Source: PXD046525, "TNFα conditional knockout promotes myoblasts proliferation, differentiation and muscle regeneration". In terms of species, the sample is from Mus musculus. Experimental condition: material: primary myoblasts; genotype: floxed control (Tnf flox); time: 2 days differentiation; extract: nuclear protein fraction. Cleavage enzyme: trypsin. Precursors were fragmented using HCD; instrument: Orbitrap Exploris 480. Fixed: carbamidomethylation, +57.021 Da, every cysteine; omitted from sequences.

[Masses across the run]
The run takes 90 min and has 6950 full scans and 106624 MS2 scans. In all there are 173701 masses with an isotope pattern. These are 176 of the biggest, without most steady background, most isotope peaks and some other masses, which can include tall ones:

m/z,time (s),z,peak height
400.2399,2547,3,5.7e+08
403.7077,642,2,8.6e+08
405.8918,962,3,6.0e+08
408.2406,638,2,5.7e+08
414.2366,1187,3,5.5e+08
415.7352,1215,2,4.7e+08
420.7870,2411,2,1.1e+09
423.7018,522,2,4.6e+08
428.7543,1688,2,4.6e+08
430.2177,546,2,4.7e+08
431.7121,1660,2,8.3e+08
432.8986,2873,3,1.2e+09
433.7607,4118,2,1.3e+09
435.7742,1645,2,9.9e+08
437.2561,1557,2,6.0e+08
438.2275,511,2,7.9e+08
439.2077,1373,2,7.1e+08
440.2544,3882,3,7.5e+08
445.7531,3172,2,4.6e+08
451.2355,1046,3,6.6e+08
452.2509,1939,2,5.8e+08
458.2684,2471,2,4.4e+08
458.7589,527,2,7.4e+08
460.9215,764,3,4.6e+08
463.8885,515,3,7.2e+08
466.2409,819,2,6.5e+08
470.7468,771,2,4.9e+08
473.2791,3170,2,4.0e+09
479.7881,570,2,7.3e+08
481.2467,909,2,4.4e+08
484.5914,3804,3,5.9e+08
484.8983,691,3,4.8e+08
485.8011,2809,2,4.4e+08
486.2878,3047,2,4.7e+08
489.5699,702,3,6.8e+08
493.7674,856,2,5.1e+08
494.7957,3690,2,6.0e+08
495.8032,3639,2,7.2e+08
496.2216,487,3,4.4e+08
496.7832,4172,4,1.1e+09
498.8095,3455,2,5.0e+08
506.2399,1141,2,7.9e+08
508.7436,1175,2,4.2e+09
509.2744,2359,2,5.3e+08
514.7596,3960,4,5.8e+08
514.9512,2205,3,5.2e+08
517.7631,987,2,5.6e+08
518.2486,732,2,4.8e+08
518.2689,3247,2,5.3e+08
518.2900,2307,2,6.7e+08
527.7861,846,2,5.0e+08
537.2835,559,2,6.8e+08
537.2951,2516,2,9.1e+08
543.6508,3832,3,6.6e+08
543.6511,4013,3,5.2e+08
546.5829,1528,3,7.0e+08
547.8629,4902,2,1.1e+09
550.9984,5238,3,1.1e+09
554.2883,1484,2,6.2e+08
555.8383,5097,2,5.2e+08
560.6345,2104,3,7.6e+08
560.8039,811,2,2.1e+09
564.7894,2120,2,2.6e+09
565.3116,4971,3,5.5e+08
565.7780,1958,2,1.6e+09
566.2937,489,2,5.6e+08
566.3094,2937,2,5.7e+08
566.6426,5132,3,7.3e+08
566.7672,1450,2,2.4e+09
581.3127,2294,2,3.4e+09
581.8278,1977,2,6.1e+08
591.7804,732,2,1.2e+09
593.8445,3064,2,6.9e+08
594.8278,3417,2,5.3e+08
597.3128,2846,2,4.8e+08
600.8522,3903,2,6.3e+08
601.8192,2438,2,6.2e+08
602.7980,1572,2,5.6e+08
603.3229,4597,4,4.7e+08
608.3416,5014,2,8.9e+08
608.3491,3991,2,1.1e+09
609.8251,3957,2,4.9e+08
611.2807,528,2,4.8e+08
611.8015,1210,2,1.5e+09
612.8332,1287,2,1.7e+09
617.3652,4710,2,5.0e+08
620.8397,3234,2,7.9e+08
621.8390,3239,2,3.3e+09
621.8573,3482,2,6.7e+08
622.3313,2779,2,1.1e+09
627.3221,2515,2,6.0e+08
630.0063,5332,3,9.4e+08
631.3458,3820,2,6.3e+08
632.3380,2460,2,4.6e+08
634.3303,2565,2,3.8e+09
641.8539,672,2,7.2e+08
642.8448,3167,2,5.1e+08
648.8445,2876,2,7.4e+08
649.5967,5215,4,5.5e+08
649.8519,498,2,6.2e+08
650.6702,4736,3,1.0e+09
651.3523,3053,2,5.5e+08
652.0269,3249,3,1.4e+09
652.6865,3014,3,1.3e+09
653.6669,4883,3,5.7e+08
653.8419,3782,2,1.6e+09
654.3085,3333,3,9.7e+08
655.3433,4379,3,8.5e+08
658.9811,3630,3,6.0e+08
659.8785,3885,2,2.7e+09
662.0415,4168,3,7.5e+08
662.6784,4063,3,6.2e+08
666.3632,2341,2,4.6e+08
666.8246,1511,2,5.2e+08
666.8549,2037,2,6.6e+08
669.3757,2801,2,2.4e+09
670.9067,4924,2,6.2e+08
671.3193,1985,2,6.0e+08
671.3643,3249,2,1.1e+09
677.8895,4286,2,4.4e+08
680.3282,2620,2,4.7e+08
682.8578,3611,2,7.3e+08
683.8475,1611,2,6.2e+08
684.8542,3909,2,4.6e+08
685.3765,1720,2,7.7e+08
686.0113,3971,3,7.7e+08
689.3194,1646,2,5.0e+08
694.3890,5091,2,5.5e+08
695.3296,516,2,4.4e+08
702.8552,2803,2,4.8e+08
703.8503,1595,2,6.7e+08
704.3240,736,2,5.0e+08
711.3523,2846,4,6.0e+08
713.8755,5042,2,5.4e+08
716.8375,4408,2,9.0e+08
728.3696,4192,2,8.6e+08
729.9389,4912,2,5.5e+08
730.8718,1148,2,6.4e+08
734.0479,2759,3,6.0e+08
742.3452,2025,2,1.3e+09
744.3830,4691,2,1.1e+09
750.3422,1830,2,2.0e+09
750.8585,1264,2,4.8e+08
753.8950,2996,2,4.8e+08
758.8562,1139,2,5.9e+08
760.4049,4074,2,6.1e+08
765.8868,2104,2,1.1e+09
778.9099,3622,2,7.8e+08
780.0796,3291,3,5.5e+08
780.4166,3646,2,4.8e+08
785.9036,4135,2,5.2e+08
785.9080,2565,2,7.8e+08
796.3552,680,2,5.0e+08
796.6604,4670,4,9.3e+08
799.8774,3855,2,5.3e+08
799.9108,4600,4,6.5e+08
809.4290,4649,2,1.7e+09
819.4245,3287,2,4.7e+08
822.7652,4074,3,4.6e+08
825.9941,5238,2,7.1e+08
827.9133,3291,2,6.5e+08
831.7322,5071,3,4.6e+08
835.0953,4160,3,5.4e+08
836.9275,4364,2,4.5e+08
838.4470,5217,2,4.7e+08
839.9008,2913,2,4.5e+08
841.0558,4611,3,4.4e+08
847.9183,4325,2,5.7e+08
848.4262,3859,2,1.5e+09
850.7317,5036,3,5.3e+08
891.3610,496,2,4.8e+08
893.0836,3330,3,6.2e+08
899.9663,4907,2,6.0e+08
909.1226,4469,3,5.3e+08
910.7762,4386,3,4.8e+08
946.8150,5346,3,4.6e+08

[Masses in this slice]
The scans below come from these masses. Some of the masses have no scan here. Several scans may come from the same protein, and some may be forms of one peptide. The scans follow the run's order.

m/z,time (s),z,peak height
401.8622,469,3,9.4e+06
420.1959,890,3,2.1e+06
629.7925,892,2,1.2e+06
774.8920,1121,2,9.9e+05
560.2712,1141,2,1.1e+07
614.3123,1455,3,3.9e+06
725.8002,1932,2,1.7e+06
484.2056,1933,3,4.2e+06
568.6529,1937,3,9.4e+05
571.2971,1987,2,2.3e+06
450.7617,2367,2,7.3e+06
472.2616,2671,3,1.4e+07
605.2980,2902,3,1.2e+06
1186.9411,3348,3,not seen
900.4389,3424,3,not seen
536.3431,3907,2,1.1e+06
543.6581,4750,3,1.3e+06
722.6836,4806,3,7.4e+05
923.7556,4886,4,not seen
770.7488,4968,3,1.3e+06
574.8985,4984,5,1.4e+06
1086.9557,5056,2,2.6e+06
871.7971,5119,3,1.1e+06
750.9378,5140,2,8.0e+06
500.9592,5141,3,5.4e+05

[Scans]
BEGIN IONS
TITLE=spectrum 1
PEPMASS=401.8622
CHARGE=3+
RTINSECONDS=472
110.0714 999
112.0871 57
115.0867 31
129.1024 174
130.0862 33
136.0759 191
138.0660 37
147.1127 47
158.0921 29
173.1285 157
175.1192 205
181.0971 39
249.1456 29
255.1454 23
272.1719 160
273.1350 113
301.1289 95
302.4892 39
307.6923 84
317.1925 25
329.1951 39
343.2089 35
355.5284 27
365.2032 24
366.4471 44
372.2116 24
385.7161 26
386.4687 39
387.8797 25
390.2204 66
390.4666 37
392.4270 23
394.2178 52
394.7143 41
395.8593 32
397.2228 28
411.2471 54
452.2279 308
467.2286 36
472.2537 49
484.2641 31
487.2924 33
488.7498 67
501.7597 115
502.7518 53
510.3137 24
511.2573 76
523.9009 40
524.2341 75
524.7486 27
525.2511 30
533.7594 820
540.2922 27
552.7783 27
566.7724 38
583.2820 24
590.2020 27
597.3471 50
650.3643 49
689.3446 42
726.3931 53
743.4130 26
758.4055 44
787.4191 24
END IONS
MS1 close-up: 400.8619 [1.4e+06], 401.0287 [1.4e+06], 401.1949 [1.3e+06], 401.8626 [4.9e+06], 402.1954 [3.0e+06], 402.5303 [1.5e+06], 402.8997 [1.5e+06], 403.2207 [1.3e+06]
Possible sequences:
1) HYCESVRPR (0.99)
From: LIM and cysteine-rich domains protein 1 (Lmcd1, Q8VEE1)
Labelled peaks:
immonium H: 110.0714
immonium R-NH3: 112.0871
immonium Y: 136.0759
y1-NH3+: 158.0921
y1+: 175.1192
y2-NH3+: 255.1454
y2+: 272.1719
a2+: 273.1350
b2+: 301.1289
y5++: 307.6923
int. SVR: 343.2089
y6++: 372.2116
precursor-H2O+++: 395.8593
y3-NH3+: 411.2471
y7++: 452.2279
int. ESVR: 472.2537
y4-NH3+: 510.3137
y8-H2O++: 524.7486
y8-NH3++: 525.2511
y8++: 533.7594
b4+: 590.2020
y5-NH3+: 597.3471
y6-NH3+: 726.3931
y6+: 743.4130

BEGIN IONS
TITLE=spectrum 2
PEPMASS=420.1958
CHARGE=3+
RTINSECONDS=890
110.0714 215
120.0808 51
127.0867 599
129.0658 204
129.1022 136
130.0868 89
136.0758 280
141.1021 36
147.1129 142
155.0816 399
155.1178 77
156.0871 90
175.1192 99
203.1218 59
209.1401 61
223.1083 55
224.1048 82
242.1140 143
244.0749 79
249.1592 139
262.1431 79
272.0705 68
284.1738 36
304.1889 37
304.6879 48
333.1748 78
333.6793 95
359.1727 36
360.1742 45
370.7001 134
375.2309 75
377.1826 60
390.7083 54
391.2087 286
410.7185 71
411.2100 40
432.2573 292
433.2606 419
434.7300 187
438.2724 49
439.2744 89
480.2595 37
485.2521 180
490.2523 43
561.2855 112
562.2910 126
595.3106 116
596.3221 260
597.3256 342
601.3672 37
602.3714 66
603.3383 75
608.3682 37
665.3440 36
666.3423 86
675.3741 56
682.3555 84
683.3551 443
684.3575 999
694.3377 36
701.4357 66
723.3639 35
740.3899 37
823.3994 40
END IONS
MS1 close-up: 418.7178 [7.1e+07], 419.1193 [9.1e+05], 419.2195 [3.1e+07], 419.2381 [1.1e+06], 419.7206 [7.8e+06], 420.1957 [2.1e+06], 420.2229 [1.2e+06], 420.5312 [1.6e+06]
Possible sequences:
1) ECTGAHIDIDK (0.99)
From: Ankyrin repeat domain-containing protein 17 (Ankrd17, Q99NH0)
Labelled peaks:
immonium H: 110.0714
y1-H2O+: 129.1022
y1-NH3+: 130.0868
y1+: 147.1129
y2+: 262.1431
b2-H2O+: 272.0705
y6++: 370.7001
y3+: 375.2309
y10+++: 377.1826
y8++: 434.7300
y9++: 485.2521
y4+: 490.2523
y5+: 603.3383
y6-NH3+: 723.3639
y6+: 740.3899

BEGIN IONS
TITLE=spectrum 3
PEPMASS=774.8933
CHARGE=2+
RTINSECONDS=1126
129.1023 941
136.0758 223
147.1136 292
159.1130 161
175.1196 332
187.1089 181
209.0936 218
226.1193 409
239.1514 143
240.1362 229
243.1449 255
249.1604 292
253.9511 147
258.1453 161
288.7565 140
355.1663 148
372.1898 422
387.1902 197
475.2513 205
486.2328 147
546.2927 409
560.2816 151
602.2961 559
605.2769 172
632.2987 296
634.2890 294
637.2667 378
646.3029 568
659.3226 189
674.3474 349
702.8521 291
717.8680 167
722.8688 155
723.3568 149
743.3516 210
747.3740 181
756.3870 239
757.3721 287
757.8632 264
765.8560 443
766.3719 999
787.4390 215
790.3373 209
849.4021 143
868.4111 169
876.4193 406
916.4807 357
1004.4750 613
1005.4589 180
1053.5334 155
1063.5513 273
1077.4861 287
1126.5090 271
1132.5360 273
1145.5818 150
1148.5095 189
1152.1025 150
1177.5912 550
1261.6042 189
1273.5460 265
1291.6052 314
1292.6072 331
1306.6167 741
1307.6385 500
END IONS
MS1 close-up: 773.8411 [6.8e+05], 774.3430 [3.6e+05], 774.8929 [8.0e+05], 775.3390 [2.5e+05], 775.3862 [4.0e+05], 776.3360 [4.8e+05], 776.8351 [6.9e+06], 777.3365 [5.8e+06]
Possible sequences:
1) NKENFELQAAQEK (0.90)
From: Ankyrin repeat domain-containing protein 17 (Ankrd17, Q99NH0)
Labelled peaks:
y1-H2O+: 129.1023
y1+: 147.1136
b2-NH3+: 226.1193
b2+: 243.1449
y2-H2O+: 258.1453
b3-NH3+: 355.1663
b3+: 372.1898
y3-NH3+: 387.1902
y4+: 475.2513
b4+: 486.2328
y5+: 546.2927
y6+: 674.3474
y12++: 717.8680
precursor-NH3++: 766.3719
y7+: 787.4390
y8+: 916.4807
y9+: 1063.5513
b10+: 1145.5818
y10+: 1177.5912
y11+: 1306.6167

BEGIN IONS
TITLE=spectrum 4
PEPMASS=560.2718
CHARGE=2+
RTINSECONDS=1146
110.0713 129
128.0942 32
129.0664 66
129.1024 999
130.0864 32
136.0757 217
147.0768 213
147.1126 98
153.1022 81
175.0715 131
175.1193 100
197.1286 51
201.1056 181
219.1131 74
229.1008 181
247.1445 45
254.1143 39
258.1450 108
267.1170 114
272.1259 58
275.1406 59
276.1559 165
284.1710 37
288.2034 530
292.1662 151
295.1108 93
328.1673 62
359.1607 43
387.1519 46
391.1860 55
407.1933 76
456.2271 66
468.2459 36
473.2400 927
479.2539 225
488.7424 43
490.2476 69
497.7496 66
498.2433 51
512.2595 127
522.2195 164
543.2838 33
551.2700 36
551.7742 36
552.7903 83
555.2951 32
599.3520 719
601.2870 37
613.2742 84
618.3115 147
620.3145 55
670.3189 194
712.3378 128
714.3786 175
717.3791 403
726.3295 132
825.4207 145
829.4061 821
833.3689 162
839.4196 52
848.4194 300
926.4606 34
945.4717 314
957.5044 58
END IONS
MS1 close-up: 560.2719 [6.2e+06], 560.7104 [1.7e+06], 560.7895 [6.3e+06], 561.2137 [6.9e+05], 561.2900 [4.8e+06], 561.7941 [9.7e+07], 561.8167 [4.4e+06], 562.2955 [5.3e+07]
Possible sequences:
1) SSPMVQVDEK (0.99)
From: La-related protein 4 (Larp4, Q8BWW4)
Labelled peaks:
y1-H2O+: 129.1024
y1-NH3+: 130.0864
a2+: 147.0768
y1+: 147.1126
b2+: 175.0715
b3-H2O+: 254.1143
y2-H2O+: 258.1450
b3+: 272.1259
y2+: 276.1559
int. PMV: 328.1673
y3+: 391.1860
int. PMVQ: 456.2271
y8++: 473.2400
y4+: 490.2476
precursor-H2O++: 551.2700
precursor-H2O++ isotope: 551.7742
int. PMVQV: 555.2951
y5-NH3+: 601.2870
y5+: 618.3115
b7-NH3+: 712.3378
y6+: 717.3791
y7+: 848.4194
y8+: 945.4717

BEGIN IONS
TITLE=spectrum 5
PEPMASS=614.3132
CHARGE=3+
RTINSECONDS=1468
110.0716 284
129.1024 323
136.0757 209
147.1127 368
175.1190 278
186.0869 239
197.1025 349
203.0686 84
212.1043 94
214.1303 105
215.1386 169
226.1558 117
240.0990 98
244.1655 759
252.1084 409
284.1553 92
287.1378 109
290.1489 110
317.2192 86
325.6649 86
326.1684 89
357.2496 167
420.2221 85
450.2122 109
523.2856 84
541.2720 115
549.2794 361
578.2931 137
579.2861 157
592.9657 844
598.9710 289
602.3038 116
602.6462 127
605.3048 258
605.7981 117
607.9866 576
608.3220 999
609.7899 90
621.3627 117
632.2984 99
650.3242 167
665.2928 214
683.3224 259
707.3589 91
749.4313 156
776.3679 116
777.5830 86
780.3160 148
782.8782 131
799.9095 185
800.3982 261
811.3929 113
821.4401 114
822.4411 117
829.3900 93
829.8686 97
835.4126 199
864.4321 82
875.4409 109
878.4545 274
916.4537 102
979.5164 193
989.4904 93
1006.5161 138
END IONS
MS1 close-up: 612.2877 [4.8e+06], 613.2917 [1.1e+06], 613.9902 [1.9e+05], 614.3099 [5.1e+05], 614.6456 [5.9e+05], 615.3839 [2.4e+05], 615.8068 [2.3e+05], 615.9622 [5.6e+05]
Possible sequences:
1) HNPTVTGQQEQTYLPK (0.99)
From: La-related protein 4 (Larp4, Q8BWW4)
Labelled peaks:
immonium H: 110.0716
y1-H2O+: 129.1024
immonium Y: 136.0757
y1+: 147.1127
y2-H2O+: 226.1558
y2+: 244.1655
b2+: 252.1084
b6++: 325.6649
y3+: 357.2496
b4+: 450.2122
b5+: 549.2794
y5+: 621.3627
b6+: 650.3242
b7+: 707.3589
y6+: 749.4313
b8+: 835.4126
y7+: 878.4545
y8-NH3+: 989.4904
y8+: 1006.5161

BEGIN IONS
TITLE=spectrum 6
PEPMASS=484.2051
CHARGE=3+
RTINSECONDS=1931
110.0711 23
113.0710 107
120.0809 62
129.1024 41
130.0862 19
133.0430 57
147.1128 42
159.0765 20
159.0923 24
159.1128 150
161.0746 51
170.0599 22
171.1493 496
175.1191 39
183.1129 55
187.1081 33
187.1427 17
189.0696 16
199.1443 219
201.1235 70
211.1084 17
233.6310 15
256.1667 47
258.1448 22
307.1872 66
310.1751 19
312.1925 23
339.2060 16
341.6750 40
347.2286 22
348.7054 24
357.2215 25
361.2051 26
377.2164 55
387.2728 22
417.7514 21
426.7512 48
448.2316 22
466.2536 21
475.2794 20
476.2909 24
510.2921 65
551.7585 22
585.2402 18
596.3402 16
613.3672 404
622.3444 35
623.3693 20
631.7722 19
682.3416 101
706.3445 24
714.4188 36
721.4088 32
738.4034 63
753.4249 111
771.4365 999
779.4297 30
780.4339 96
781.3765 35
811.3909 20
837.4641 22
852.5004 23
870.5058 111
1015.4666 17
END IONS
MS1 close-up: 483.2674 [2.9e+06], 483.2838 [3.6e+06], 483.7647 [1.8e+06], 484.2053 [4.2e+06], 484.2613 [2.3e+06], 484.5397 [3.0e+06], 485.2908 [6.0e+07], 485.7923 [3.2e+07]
Possible sequences:
1) GMCSGFEPHSWR (0.90)
From: LIM and cysteine-rich domains protein 1 (Lmcd1, Q8VEE1)
Labelled peaks:
immonium H: 110.0711
immonium F: 120.0809
immonium C(cam): 133.0430
immonium W: 159.0923
a2+: 161.0746
y1+: 175.1191
b2+: 189.0696
y5++: 341.6750
y3+: 448.2316
y9++: 551.7585
y10++: 631.7722
y5+: 682.3416
y6+: 811.3909
y8+: 1015.4666

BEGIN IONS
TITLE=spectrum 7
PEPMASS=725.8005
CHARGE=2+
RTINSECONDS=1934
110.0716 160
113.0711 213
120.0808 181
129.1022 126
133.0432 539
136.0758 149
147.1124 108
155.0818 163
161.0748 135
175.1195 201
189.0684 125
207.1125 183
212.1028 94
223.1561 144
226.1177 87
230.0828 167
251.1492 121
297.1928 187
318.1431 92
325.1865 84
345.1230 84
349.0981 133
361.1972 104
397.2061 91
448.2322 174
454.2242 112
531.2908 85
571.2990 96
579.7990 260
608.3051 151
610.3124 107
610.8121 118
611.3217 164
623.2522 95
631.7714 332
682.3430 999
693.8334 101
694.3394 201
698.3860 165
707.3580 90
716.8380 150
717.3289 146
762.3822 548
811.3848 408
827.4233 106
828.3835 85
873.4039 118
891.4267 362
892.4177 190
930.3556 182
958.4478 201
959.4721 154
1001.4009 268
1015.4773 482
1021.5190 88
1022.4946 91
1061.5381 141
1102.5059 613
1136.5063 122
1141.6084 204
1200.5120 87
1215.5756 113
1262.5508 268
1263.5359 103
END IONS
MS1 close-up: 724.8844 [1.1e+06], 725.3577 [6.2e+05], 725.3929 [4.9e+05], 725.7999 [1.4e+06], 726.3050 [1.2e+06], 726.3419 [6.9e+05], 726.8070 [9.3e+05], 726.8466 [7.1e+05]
Same neutral mass as scan 6, in a different charge state and at about the same time. Recurring here: that scan's b2+, y1+, y3+, y5+, y6+, y8+ and y10++.
Possible sequences:
1) GMCSGFEPHSWR (0.90)
From: LIM and cysteine-rich domains protein 1 (Lmcd1, Q8VEE1)
Labelled peaks:
immonium H: 110.0716
immonium F: 120.0808
immonium C(cam): 133.0432
a2+: 161.0748
y1+: 175.1195
b2+: 189.0684
b3+: 349.0981
y2+: 361.1972
y3+: 448.2322
y10-NH3++: 623.2522
y10++: 631.7714
y5+: 682.3430
y6+: 811.3848
y7+: 958.4478
y8+: 1015.4773
y9+: 1102.5059
y10+: 1262.5508

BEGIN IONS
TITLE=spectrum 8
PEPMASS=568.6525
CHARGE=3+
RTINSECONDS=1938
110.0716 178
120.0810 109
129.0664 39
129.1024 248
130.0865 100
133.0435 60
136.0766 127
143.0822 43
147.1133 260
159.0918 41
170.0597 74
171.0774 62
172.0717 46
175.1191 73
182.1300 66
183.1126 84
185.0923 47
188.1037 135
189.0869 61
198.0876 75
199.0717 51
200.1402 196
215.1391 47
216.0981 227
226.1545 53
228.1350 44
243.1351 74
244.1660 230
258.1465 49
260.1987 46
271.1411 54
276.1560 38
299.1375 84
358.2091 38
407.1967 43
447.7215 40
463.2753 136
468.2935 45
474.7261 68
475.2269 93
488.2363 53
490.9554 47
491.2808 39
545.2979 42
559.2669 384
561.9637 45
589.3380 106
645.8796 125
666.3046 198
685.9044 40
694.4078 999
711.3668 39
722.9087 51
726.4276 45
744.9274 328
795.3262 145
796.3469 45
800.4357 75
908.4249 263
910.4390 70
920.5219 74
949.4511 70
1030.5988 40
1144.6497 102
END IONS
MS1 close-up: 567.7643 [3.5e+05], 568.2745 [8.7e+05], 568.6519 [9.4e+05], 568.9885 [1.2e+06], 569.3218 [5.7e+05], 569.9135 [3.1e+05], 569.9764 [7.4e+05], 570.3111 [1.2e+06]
Possible sequences:
1) NTTPLTRPPPGLTNPK (0.99)
From: Trinucleotide repeat-containing gene 6B protein (Tnrc6b, Q8BKI2)
Labelled peaks:
y1-H2O+: 129.1024
y1-NH3+: 130.0865
y1+: 147.1133
a2+: 188.1037
b2-H2O+: 198.0876
b2-NH3+: 199.0717
int. LT: 215.1391
b2+: 216.0981
y2-H2O+: 226.1545
y2+: 244.1660
b3-H2O+: 299.1375
y3+: 358.2091
y13+++: 463.2753
int. PLTR: 468.2935
y11++: 589.3380
y12++: 645.8796
y13++: 694.4078
y14++: 744.9274
y9+: 920.5219

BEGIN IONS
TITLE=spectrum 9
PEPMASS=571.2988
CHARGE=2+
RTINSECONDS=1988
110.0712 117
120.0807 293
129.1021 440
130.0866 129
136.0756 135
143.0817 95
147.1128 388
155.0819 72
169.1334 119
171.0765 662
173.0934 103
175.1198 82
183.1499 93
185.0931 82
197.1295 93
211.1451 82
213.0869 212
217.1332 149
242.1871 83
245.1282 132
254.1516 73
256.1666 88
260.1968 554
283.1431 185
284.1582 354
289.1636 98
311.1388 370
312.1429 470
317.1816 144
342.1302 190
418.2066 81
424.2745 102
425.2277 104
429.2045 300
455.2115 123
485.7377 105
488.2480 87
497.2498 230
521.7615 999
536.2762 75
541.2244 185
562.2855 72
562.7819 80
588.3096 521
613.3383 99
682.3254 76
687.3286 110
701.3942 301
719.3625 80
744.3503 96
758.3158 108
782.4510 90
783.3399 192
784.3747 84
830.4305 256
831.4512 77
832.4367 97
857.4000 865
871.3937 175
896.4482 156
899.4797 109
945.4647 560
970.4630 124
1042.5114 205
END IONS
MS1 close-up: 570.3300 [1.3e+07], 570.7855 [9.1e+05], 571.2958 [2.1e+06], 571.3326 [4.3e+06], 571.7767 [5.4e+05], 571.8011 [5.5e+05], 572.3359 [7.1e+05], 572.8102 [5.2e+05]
Possible sequences:
1) VPDELGLENR (0.99)
From: La-related protein 4 (Larp4, Q8BWW4)
Labelled peaks:
a2+: 169.1334
y1+: 175.1198
b2+: 197.1295
a3+: 284.1582
y2+: 289.1636
int. PDE: 342.1302
y3+: 418.2066
int. PDEL: 455.2115
y9++: 521.7615
b5-H2O+: 536.2762
precursor-H2O++: 562.2855
precursor-NH3++: 562.7819
y5+: 588.3096
y6+: 701.3942
y7+: 830.4305
y8+: 945.4647
y9+: 1042.5114

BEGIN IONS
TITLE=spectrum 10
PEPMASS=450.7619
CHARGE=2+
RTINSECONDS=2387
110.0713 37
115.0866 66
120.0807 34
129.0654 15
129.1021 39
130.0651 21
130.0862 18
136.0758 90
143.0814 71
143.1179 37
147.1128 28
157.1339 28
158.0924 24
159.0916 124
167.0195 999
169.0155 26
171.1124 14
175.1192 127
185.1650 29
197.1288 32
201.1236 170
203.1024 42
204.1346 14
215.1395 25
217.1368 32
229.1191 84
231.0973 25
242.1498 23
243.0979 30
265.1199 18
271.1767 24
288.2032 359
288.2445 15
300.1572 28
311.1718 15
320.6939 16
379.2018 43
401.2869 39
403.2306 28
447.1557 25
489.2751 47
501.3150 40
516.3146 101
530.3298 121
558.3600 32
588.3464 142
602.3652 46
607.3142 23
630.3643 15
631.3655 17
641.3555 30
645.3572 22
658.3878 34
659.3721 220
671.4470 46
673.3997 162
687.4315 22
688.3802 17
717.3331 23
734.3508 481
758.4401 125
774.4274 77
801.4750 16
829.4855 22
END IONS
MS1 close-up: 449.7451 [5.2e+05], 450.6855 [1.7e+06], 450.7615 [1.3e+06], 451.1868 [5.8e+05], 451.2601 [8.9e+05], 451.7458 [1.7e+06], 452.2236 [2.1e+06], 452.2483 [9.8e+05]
Possible sequences:
1) AAVEELLR (0.99)
From: Tubulin-specific chaperone C (Tbcc, Q8VCN9)
Labelled peaks:
a2+: 115.0866
b2+: 143.0814
y1-NH3+: 158.0924
y1+: 175.1192
b3+: 242.1498
y2-NH3+: 271.1767
y2+: 288.2032
int. AVE: 300.1572
y3+: 401.2869
y4+: 530.3298
y5-H2O+: 641.3555
y5+: 659.3721
y6+: 758.4401
y7+: 829.4855

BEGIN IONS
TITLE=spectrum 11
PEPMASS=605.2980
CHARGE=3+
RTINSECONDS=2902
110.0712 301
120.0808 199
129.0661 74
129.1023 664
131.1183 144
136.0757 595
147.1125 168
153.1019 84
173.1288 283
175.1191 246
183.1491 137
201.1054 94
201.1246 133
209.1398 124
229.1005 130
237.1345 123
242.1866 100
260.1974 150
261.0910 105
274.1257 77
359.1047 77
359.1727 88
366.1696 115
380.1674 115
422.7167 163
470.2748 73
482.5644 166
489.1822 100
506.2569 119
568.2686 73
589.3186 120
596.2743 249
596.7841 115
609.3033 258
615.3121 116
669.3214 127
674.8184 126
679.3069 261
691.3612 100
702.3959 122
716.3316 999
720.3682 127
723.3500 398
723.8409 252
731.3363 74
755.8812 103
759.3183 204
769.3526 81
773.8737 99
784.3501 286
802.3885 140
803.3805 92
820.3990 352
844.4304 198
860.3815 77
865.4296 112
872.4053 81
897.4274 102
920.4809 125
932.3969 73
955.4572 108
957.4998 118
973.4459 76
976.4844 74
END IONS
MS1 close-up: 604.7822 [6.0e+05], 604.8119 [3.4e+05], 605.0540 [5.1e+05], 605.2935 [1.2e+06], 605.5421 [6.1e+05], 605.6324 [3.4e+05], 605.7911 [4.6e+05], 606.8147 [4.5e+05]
Possible sequences:
1) YFLHTSAPLDYETTR (0.90)
From: Protocadherin 7 (Pcdh7, A0A0A6YY83)
Labelled peaks:
immonium H: 110.0712
immonium F: 120.0808
immonium Y: 136.0757
y1+: 175.1191
y4+: 506.2569
y10-NH3++: 568.2686
y5+: 669.3214
y6+: 784.3501
b7-H2O+: 802.3885
b7+: 820.3990
y7+: 897.4274

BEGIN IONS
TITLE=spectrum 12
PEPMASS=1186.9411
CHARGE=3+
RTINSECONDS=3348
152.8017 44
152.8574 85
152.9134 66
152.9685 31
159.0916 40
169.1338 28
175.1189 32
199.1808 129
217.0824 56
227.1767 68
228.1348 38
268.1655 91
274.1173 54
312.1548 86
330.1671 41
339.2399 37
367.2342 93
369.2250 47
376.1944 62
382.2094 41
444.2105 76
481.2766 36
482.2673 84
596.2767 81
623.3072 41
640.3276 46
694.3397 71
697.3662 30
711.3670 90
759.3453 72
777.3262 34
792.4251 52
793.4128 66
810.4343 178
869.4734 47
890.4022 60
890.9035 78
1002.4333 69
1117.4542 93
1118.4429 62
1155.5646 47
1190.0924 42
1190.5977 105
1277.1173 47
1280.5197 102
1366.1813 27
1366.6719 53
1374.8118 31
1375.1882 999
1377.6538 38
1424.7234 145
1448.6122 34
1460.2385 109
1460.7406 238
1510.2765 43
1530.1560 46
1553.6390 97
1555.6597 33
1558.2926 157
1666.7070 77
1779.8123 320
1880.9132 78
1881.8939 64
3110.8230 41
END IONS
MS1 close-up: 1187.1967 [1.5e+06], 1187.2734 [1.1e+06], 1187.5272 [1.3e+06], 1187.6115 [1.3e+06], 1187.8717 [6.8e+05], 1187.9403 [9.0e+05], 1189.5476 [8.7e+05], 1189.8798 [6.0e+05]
Possible sequences:
1) DTLNPVAVPVSSPTATKPSPANTASPCTSNINPPR (0.90)
From: La-related protein 4 (Larp4, Q8BWW4)
Labelled peaks:
y1+: 175.1189
b2+: 217.0824
int. LN: 228.1348
int. PVA: 268.1655
b3-H2O+: 312.1548
b3+: 330.1671
int. PVAV: 367.2342
y3+: 369.2250
int. NPVA: 382.2094
b4+: 444.2105
b6-NH3+: 623.3072
b6+: 640.3276
b7-NH3+: 694.3397
b7+: 711.3670
b8-H2O+: 792.4251
b8-NH3+: 793.4128
b8+: 810.4343
y10+: 1155.5646
y23++: 1190.0924
y23++ isotope: 1190.5977
y25++: 1277.1173
y27-H2O++: 1366.1813
y27-NH3++: 1366.6719
y27++: 1375.1882
y28++: 1424.7234
y29++: 1460.2385
y29++ isotope: 1460.7406
y31++: 1558.2926
y18+: 1880.9132

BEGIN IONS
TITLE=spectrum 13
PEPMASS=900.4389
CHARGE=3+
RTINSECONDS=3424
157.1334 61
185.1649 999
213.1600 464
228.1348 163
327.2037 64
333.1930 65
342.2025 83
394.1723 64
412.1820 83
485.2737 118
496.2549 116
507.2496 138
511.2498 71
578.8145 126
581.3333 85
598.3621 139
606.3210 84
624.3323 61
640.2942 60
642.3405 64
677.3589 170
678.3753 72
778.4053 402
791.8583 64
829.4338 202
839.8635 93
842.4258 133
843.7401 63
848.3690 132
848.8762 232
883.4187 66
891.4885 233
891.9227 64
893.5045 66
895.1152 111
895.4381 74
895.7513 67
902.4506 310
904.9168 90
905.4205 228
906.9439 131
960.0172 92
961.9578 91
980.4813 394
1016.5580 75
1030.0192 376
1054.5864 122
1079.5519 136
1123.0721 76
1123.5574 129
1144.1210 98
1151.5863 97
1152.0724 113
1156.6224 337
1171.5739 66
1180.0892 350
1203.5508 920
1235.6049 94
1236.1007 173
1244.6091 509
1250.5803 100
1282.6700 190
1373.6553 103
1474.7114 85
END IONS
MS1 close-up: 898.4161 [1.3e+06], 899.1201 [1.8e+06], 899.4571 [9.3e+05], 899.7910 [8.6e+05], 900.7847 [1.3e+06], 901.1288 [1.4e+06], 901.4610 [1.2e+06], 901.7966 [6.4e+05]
Possible sequences:
1) LDLSHCSHLTDQSSNLLTAVGSSTR (0.90)
From: Lysine-specific demethylase 2A (Kdm2a, P59997)
Labelled peaks:
int. AVG: 228.1348
b3+: 342.2025
y5+: 507.2496
y6+: 606.3210
b11++: 640.2942
y7+: 677.3589
y8+: 778.4053
b15-NH3++: 839.8635
b15++: 848.3690
b15++ isotope: 848.8762
y9+: 891.4885
b16++: 904.9168
y23++: 1236.1007

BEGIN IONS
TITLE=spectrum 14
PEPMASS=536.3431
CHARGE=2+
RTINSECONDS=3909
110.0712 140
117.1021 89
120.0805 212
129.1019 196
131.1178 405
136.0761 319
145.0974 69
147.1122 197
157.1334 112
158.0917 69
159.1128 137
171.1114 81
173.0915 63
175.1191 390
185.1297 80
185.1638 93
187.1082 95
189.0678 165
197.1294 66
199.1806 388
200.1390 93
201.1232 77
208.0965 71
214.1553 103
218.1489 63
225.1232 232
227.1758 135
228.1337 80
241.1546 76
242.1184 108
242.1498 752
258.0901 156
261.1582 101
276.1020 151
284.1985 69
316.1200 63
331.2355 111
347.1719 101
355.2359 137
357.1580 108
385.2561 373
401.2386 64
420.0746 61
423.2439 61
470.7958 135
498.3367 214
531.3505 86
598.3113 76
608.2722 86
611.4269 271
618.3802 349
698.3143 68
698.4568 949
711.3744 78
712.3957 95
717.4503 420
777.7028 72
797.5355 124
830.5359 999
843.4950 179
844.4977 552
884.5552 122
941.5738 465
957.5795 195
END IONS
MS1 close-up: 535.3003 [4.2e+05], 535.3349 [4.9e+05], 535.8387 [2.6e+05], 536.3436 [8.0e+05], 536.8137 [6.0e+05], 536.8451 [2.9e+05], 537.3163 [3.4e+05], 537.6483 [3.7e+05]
Possible sequences:
1) LQLVSSILAK (0.99)
From: Probable helicase with zinc finger domain (Helz, Q6DFV5)
Labelled peaks:
y1-H2O+: 129.1019
y1+: 147.1122
y2-H2O+: 200.1390
y2-NH3+: 201.1232
a2+: 214.1553
y2+: 218.1489
b2-NH3+: 225.1232
b2+: 242.1498
y3+: 331.2355
b3+: 355.2359
int. SSIL: 401.2386
y9-H2O++: 470.7958
y5+: 531.3505
y6+: 618.3802
y7+: 717.4503
y8+: 830.5359
y9-NH3+: 941.5738
Another precursor seems to contribute: MGSVSLIPLR [z=2] - y1+ 175.1191, b2+ 189.0678, b3+ 276.1020, y3+ 385.2561, y4+ 498.3367, y5+ 611.4269, y6+ 698.4568, y8+ 884.5552

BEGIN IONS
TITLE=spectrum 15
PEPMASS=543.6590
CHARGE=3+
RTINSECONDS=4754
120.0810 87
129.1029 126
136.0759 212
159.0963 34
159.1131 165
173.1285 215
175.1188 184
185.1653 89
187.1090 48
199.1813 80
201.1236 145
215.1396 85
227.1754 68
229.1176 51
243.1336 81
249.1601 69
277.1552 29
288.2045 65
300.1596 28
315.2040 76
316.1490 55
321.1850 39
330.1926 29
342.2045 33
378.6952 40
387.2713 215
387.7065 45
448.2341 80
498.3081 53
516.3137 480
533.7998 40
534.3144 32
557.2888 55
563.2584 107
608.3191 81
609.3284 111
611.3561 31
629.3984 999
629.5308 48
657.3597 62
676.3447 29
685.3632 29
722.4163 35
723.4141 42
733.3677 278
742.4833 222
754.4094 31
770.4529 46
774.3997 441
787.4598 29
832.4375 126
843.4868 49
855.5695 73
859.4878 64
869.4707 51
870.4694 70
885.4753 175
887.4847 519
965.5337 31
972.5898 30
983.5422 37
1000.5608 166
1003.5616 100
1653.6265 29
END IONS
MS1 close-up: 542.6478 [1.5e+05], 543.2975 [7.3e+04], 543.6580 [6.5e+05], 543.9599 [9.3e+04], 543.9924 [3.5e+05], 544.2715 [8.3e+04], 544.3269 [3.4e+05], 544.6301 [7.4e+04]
Possible sequences:
1) KLTTNTDLILEVLR (0.99)
From: La-related protein 4 (Larp4, Q8BWW4)
Labelled peaks:
y1+: 175.1188
int. LI-CO: 199.1813
int. DL-CO: 201.1236
int. LT: 215.1396
int. LI: 227.1754
int. DL: 229.1176
int. LE: 243.1336
y2+: 288.2045
y5++: 315.2040
b6-H2O++: 321.1850
b6++: 330.1926
int. DLI: 342.2045
b7-H2O++: 378.6952
y3+: 387.2713
b7++: 387.7065
y4-H2O+: 498.3081
y4+: 516.3137
y5+: 629.3984
y6+: 742.4833
b7+: 774.3997
y7+: 855.5695
a8+: 859.4878
b8-H2O+: 869.4707
b8-NH3+: 870.4694
b8+: 887.4847
b9-NH3+: 983.5422
b9+: 1000.5608

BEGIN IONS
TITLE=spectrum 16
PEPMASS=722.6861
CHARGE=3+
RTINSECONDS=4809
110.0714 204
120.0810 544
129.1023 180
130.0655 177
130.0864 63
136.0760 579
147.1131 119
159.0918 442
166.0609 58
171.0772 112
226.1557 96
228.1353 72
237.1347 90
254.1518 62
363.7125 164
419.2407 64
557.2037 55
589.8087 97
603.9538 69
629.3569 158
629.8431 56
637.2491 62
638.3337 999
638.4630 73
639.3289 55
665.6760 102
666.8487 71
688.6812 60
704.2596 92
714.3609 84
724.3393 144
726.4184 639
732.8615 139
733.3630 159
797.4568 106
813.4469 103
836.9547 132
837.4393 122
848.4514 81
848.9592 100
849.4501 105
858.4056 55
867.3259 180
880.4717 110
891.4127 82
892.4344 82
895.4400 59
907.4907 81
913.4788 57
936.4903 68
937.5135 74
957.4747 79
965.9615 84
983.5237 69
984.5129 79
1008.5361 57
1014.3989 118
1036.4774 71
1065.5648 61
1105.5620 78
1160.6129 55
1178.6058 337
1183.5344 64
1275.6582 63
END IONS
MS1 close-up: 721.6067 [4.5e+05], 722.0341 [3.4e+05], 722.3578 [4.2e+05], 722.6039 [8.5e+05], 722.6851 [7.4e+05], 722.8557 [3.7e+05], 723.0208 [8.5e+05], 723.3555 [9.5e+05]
Possible sequences:
1) DPTFDTITYEWAPPGVTQK (0.90)
From: LIM and cysteine-rich domains protein 1 (Lmcd1, Q8VEE1)
Labelled peaks:
immonium F: 120.0810
y1-H2O+: 129.1023
y1-NH3+: 130.0864
immonium Y: 136.0760
y1+: 147.1131
immonium W: 159.0918
int. PGV: 254.1518
y7++: 363.7125
y6+: 629.3569
y11++: 638.3337
y7+: 726.4184
y8+: 797.4568
b8+: 891.4127
y9+: 983.5237
b9-H2O+: 1036.4774
b10+: 1183.5344
y11+: 1275.6582

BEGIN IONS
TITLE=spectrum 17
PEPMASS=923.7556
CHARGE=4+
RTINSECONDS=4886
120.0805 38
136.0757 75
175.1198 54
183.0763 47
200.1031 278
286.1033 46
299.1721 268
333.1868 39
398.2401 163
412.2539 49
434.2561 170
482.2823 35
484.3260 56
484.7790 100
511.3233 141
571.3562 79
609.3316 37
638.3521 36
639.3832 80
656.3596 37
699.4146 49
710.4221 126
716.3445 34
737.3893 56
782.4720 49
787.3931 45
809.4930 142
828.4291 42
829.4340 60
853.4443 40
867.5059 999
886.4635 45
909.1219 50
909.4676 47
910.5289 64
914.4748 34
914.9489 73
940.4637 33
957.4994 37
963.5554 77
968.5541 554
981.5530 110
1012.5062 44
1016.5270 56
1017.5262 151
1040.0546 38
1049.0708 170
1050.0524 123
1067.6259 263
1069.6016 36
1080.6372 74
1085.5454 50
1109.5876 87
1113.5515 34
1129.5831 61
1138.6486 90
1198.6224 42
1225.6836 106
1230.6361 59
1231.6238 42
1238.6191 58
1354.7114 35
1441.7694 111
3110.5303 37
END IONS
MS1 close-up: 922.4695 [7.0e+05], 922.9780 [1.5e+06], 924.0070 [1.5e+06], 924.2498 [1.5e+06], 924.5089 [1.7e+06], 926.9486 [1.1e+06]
Possible sequences:
1) AQVVLQAVTAVQTANTPLSGTTVSESAVTPAQSPVLR (0.99)
From: Polypyrimidine tract-binding protein 2 (Ptbp2, Q91Z31)
Labelled peaks:
y1+: 175.1198
b2-NH3+: 183.0763
b2+: 200.1031
b3+: 299.1721
b4+: 398.2401
int. VLQA: 412.2539
y8++: 434.2561
y4+: 484.3260
y9++: 484.7790
b5+: 511.3233
y5+: 571.3562
b6+: 639.3832
y6+: 699.4146
b7+: 710.4221
b8+: 809.4930
y8+: 867.5059
b9+: 910.5289
b10-H2O+: 963.5554
y9+: 968.5541
y21-H2O++: 1040.0546
y21++: 1049.0708
y10+: 1067.6259
b11+: 1080.6372
y11+: 1138.6486
y12+: 1225.6836
y13+: 1354.7114
y14+: 1441.7694

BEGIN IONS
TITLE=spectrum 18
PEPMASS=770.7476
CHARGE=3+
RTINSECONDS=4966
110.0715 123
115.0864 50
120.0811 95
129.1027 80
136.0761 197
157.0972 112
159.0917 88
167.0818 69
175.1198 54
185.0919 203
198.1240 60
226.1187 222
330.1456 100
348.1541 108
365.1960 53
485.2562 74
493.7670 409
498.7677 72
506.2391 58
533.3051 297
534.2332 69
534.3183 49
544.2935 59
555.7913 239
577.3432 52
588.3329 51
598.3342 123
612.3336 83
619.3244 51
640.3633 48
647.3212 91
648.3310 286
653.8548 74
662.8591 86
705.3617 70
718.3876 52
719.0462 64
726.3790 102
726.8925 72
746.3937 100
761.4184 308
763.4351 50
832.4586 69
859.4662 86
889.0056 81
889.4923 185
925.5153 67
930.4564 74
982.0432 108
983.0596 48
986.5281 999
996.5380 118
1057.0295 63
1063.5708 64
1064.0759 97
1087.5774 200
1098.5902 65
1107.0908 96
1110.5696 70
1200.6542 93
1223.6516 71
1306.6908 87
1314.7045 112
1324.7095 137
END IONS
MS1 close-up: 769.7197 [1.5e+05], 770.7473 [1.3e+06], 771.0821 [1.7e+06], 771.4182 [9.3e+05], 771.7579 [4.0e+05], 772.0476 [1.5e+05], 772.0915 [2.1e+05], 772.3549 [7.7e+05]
Possible sequences:
1) PSYWLVLHNLTPQIDGSTLR (0.99)
From: Trinucleotide repeat-containing gene 6B protein (Tnrc6b, Q8BKI2)
Labelled peaks:
immonium H: 110.0715
immonium Y: 136.0761
a2+: 157.0972
immonium W: 159.0917
b2-H2O+: 167.0818
y1+: 175.1198
b2+: 185.0919
int. PQ-CO: 198.1240
int. PQ: 226.1187
b3-H2O+: 330.1456
b3+: 348.1541
int. LHN: 365.1960
y9-NH3++: 485.2562
y9++: 493.7670
b8++: 498.7677
a4+: 506.2391
y5+: 533.3051
b4+: 534.2332
y10++: 544.2935
b9++: 555.7913
b10++: 612.3336
a5+: 619.3244
b5+: 647.3212
y6+: 648.3310
b11-H2O++: 653.8548
b11++: 662.8591
y13++: 726.3790
b6+: 746.3937
y7+: 761.4184
y15++: 832.4586
b7+: 859.4662
y16++: 889.0056
y17++: 982.0432
y9+: 986.5281
b8+: 996.5380
y18++: 1063.5708
y18++ isotope: 1064.0759
y10+: 1087.5774
y19-NH3++: 1098.5902
y19++: 1107.0908
b9+: 1110.5696
y11+: 1200.6542
b10+: 1223.6516
b11-H2O+: 1306.6908
y12+: 1314.7045
b11+: 1324.7095

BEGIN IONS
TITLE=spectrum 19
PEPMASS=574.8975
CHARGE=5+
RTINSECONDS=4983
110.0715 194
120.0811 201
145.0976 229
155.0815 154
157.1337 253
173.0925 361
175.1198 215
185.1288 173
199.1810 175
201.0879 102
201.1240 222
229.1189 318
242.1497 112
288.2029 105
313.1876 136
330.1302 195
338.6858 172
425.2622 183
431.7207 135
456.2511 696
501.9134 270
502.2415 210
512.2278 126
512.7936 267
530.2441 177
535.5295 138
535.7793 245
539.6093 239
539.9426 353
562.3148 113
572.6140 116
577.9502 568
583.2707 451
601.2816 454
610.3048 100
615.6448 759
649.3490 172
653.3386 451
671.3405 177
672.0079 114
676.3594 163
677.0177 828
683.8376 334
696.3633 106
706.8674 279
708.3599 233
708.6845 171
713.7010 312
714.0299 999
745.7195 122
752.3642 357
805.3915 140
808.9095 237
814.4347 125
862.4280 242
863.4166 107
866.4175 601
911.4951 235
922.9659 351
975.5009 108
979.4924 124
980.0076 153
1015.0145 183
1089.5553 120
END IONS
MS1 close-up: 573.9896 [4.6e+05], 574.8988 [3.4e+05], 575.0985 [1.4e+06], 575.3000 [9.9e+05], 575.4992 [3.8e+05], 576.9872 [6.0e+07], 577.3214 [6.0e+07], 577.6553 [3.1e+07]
Possible sequences:
1) ATVEEAIQALIDLHNYNLGENHHLR (0.99)
From: Polypyrimidine tract-binding protein 2 (Ptbp2, Q91Z31)
Labelled peaks:
immonium H: 110.0715
a2+: 145.0976
b2-H2O+: 155.0815
int. AI-CO: 157.1337
b2+: 173.0925
y1+: 175.1198
int. AI: 185.1288
int. EA: 201.0879
int. TV: 201.1240
int. VE: 229.1189
int. IQ: 242.1497
y2+: 288.2029
int. AIQ: 313.1876
int. EEA: 330.1302
y5++: 338.6858
y3+: 425.2622
y7++: 431.7207
y12+++: 501.9134
b5-H2O+: 512.2278
b5+: 530.2441
y13+++: 539.6093
y13+++ isotope: 539.9426
y4+: 562.3148
y14+++: 577.9502
b6-H2O+: 583.2707
b6+: 601.2816
y15+++: 615.6448
y16+++: 653.3386
y5+: 676.3594
y17+++: 677.0177
y11++: 683.8376
b7-H2O+: 696.3633
y12++: 752.3642
y6+: 805.3915
y13++: 808.9095
y7+: 862.4280
y14++: 866.4175
y15++: 922.9659
y8+: 975.5009
y16++: 979.4924
y17++: 1015.0145
y9+: 1089.5553

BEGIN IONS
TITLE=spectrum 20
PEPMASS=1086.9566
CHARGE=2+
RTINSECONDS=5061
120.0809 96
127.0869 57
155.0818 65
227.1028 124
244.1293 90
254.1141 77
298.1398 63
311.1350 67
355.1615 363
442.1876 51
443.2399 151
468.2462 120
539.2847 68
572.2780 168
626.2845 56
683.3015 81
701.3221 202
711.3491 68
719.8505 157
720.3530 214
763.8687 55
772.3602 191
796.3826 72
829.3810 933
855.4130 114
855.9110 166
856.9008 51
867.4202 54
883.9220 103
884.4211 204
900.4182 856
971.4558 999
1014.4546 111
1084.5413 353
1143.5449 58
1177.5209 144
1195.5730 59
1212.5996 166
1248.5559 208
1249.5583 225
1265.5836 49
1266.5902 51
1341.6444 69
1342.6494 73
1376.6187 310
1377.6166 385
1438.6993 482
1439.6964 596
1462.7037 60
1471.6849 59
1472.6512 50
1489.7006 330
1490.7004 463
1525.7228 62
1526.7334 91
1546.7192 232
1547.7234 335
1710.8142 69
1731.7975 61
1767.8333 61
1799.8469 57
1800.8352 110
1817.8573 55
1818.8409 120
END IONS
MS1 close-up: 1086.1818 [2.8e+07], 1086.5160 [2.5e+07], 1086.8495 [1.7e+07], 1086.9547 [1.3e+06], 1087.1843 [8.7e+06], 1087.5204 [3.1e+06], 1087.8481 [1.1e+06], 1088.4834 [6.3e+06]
Possible sequences:
1) KCKACVQGECGVCHYCR at M+1 (0.45)
From: Lysine-specific demethylase 2A (Kdm2a, P59997), if the peptide is right
Labelled peaks:
b12+: 1377.6166

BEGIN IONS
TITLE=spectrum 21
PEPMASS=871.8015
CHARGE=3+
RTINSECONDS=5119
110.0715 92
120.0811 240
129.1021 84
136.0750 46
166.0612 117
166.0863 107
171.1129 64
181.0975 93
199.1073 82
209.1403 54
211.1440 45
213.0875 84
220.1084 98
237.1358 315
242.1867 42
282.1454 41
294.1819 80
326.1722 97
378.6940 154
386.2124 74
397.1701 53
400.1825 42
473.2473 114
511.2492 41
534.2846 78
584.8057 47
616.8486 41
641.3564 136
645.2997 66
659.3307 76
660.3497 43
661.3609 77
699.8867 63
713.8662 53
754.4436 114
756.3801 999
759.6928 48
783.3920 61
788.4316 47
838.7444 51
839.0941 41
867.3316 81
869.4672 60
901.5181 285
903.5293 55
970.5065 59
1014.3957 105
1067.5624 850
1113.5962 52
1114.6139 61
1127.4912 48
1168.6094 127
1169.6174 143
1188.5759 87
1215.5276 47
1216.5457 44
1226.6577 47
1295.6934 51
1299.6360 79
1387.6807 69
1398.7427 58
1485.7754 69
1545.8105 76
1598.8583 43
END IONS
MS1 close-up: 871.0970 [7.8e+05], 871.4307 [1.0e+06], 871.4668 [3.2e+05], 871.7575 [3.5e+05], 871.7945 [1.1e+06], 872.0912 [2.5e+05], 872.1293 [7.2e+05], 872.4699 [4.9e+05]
Possible sequences:
1) IKDNAVLFPDISMTPTIPWSPNR at M+1 (0.90)
From: Probable helicase with zinc finger domain (Helz, Q6DFV5)
Labelled peaks:
immonium F: 120.0811
int. AV: 171.1129
int. TP-H2O: 181.0975
int. TP: 199.1073
int. IP: 211.1440
int. PD: 213.0875
b2+: 242.1867
int. PDI: 326.1722
y6++: 378.6940
y3+: 386.2124
int. DNAV: 400.1825
y4+: 473.2473
y9++: 534.2846
y10++: 584.8057
b6+: 641.3564
y5+: 659.3307
b13-H2O++: 713.8662
b7+: 754.4436
y6+: 756.3801
y7+: 869.4672
b8+: 901.5181
y8+: 970.5065
y9+: 1067.5624
b10+: 1113.5962
y10+: 1168.6094
y10+ isotope: 1169.6174
b11+: 1226.6577
b12-H2O+: 1295.6934
y11+: 1299.6360
b14+: 1545.8105

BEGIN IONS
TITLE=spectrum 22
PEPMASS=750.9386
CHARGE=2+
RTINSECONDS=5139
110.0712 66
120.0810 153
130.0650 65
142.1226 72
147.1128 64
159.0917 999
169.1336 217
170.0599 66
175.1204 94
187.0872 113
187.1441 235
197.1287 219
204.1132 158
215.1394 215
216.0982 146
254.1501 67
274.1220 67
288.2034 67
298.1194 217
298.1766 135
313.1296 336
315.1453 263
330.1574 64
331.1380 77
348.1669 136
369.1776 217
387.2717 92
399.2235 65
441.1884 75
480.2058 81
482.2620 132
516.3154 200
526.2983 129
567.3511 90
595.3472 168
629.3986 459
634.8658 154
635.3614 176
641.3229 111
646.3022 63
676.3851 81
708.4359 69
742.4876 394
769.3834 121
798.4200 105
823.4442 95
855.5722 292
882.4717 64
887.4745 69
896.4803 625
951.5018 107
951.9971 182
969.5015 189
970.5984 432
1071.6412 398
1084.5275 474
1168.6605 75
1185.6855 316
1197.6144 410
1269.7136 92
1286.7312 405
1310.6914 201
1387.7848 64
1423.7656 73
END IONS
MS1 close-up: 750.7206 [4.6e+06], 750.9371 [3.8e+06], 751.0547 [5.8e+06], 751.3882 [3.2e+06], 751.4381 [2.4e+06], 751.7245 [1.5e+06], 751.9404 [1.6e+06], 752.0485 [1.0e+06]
Against scan 15, this peptide measures about 128.09 Da lighter. Shared peaks include scan 15's y1+, y2+, y3+, y4+, y5+, y6+ and y7+. Shifted by that mass: that scan's b7+ to 646.3022 (b6+ here).
Possible sequences:
1) LTTNTDLILEVLR (0.99)
From: La-related protein 4 (Larp4, Q8BWW4)
Labelled peaks:
y1+: 175.1204
a2+: 187.1441
b2-H2O+: 197.1287
b2+: 215.1394
y2+: 288.2034
b3-H2O+: 298.1766
y3+: 387.2717
y4+: 516.3154
y5+: 629.3986
y11-H2O++: 634.8658
y11-NH3++: 635.3614
b6+: 646.3022
y6+: 742.4876
y7+: 855.5722
y8+: 970.5984
y9+: 1071.6412
y10-NH3+: 1168.6605
y10+: 1185.6855
y11-NH3+: 1269.7136
y11+: 1286.7312
y12+: 1387.7848

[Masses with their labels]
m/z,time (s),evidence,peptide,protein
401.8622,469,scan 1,HYCESVRPR,Lmcd1
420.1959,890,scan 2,ECTGAHIDIDK,Ankrd17
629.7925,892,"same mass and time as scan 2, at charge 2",ECTGAHIDIDK,Ankrd17
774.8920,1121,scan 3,NKENFELQAAQEK,Ankrd17
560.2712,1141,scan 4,SSPMVQVDEK,Larp4
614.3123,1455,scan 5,HNPTVTGQQEQTYLPK,Larp4
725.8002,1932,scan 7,GMCSGFEPHSWR,Lmcd1
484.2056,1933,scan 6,GMCSGFEPHSWR,Lmcd1
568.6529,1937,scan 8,NTTPLTRPPPGLTNPK,Tnrc6b
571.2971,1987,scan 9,VPDELGLENR,Larp4
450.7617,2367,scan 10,AAVEELLR,Tbcc
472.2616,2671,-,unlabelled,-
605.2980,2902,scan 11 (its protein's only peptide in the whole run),YFLHTSAPLDYETTR,Pcdh7 (rests on one peptide)
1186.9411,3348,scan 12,DTLNPVAVPVSSPTATKPSPANTASPCTSNINPPR,Larp4
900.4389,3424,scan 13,LDLSHCSHLTDQSSNLLTAVGSSTR,Kdm2a
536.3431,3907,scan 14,LQLVSSILAK,Helz
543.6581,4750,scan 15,KLTTNTDLILEVLR,Larp4
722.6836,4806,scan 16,DPTFDTITYEWAPPGVTQK,Lmcd1
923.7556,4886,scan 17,AQVVLQAVTAVQTANTPLSGTTVSESAVTPAQSPVLR,Ptbp2
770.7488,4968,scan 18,PSYWLVLHNLTPQIDGSTLR,Tnrc6b
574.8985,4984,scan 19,ATVEEAIQALIDLHNYNLGENHHLR,Ptbp2
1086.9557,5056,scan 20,KCKACVQGECGVCHYCR at M+1 (only a guess),"Kdm2a, if the peptide is right"
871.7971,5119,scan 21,IKDNAVLFPDISMTPTIPWSPNR at M+1,Helz
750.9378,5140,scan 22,LTTNTDLILEVLR,Larp4
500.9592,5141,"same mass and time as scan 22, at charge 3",LTTNTDLILEVLR,Larp4

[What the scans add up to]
- Scans 1, 6, 7 and 16: 3 peptides of LIM and cysteine-rich domains protein 1 (Lmcd1, Q8VEE1). These scans cover residues 33-44, 110-128 and 299-307 of its 365 residues.
- Scans 2 and 3: 2 peptides of Ankyrin repeat domain-containing protein 17 (Ankrd17, Q99NH0). These scans cover residues 1502-1514 and 1749-1759 of its 2603 residues.
- Scans 4, 5, 9, 12, 15 and 22: 6 peptides of La-related protein 4 (Larp4, Q8BWW4). These scans cover residues 161-184, 408-423, 489-498 and 568-602 of its 719 residues.
- Scans 8 and 18: 2 peptides of Trinucleotide repeat-containing gene 6B protein (Tnrc6b, Q8BKI2). These scans cover residues 1571-1586 and 1623-1642 of its 1810 residues.
- Scans 14 and 21: 2 peptides of Probable helicase with zinc finger domain (Helz, Q6DFV5). These scans cover residues 108-117 and 610-632 of its 1964 residues.
- Scans 17 and 19: 2 peptides of Polypyrimidine tract-binding protein 2 (Ptbp2, Q91Z31). These scans cover residues 146-182 and 499-523 of its 531 residues.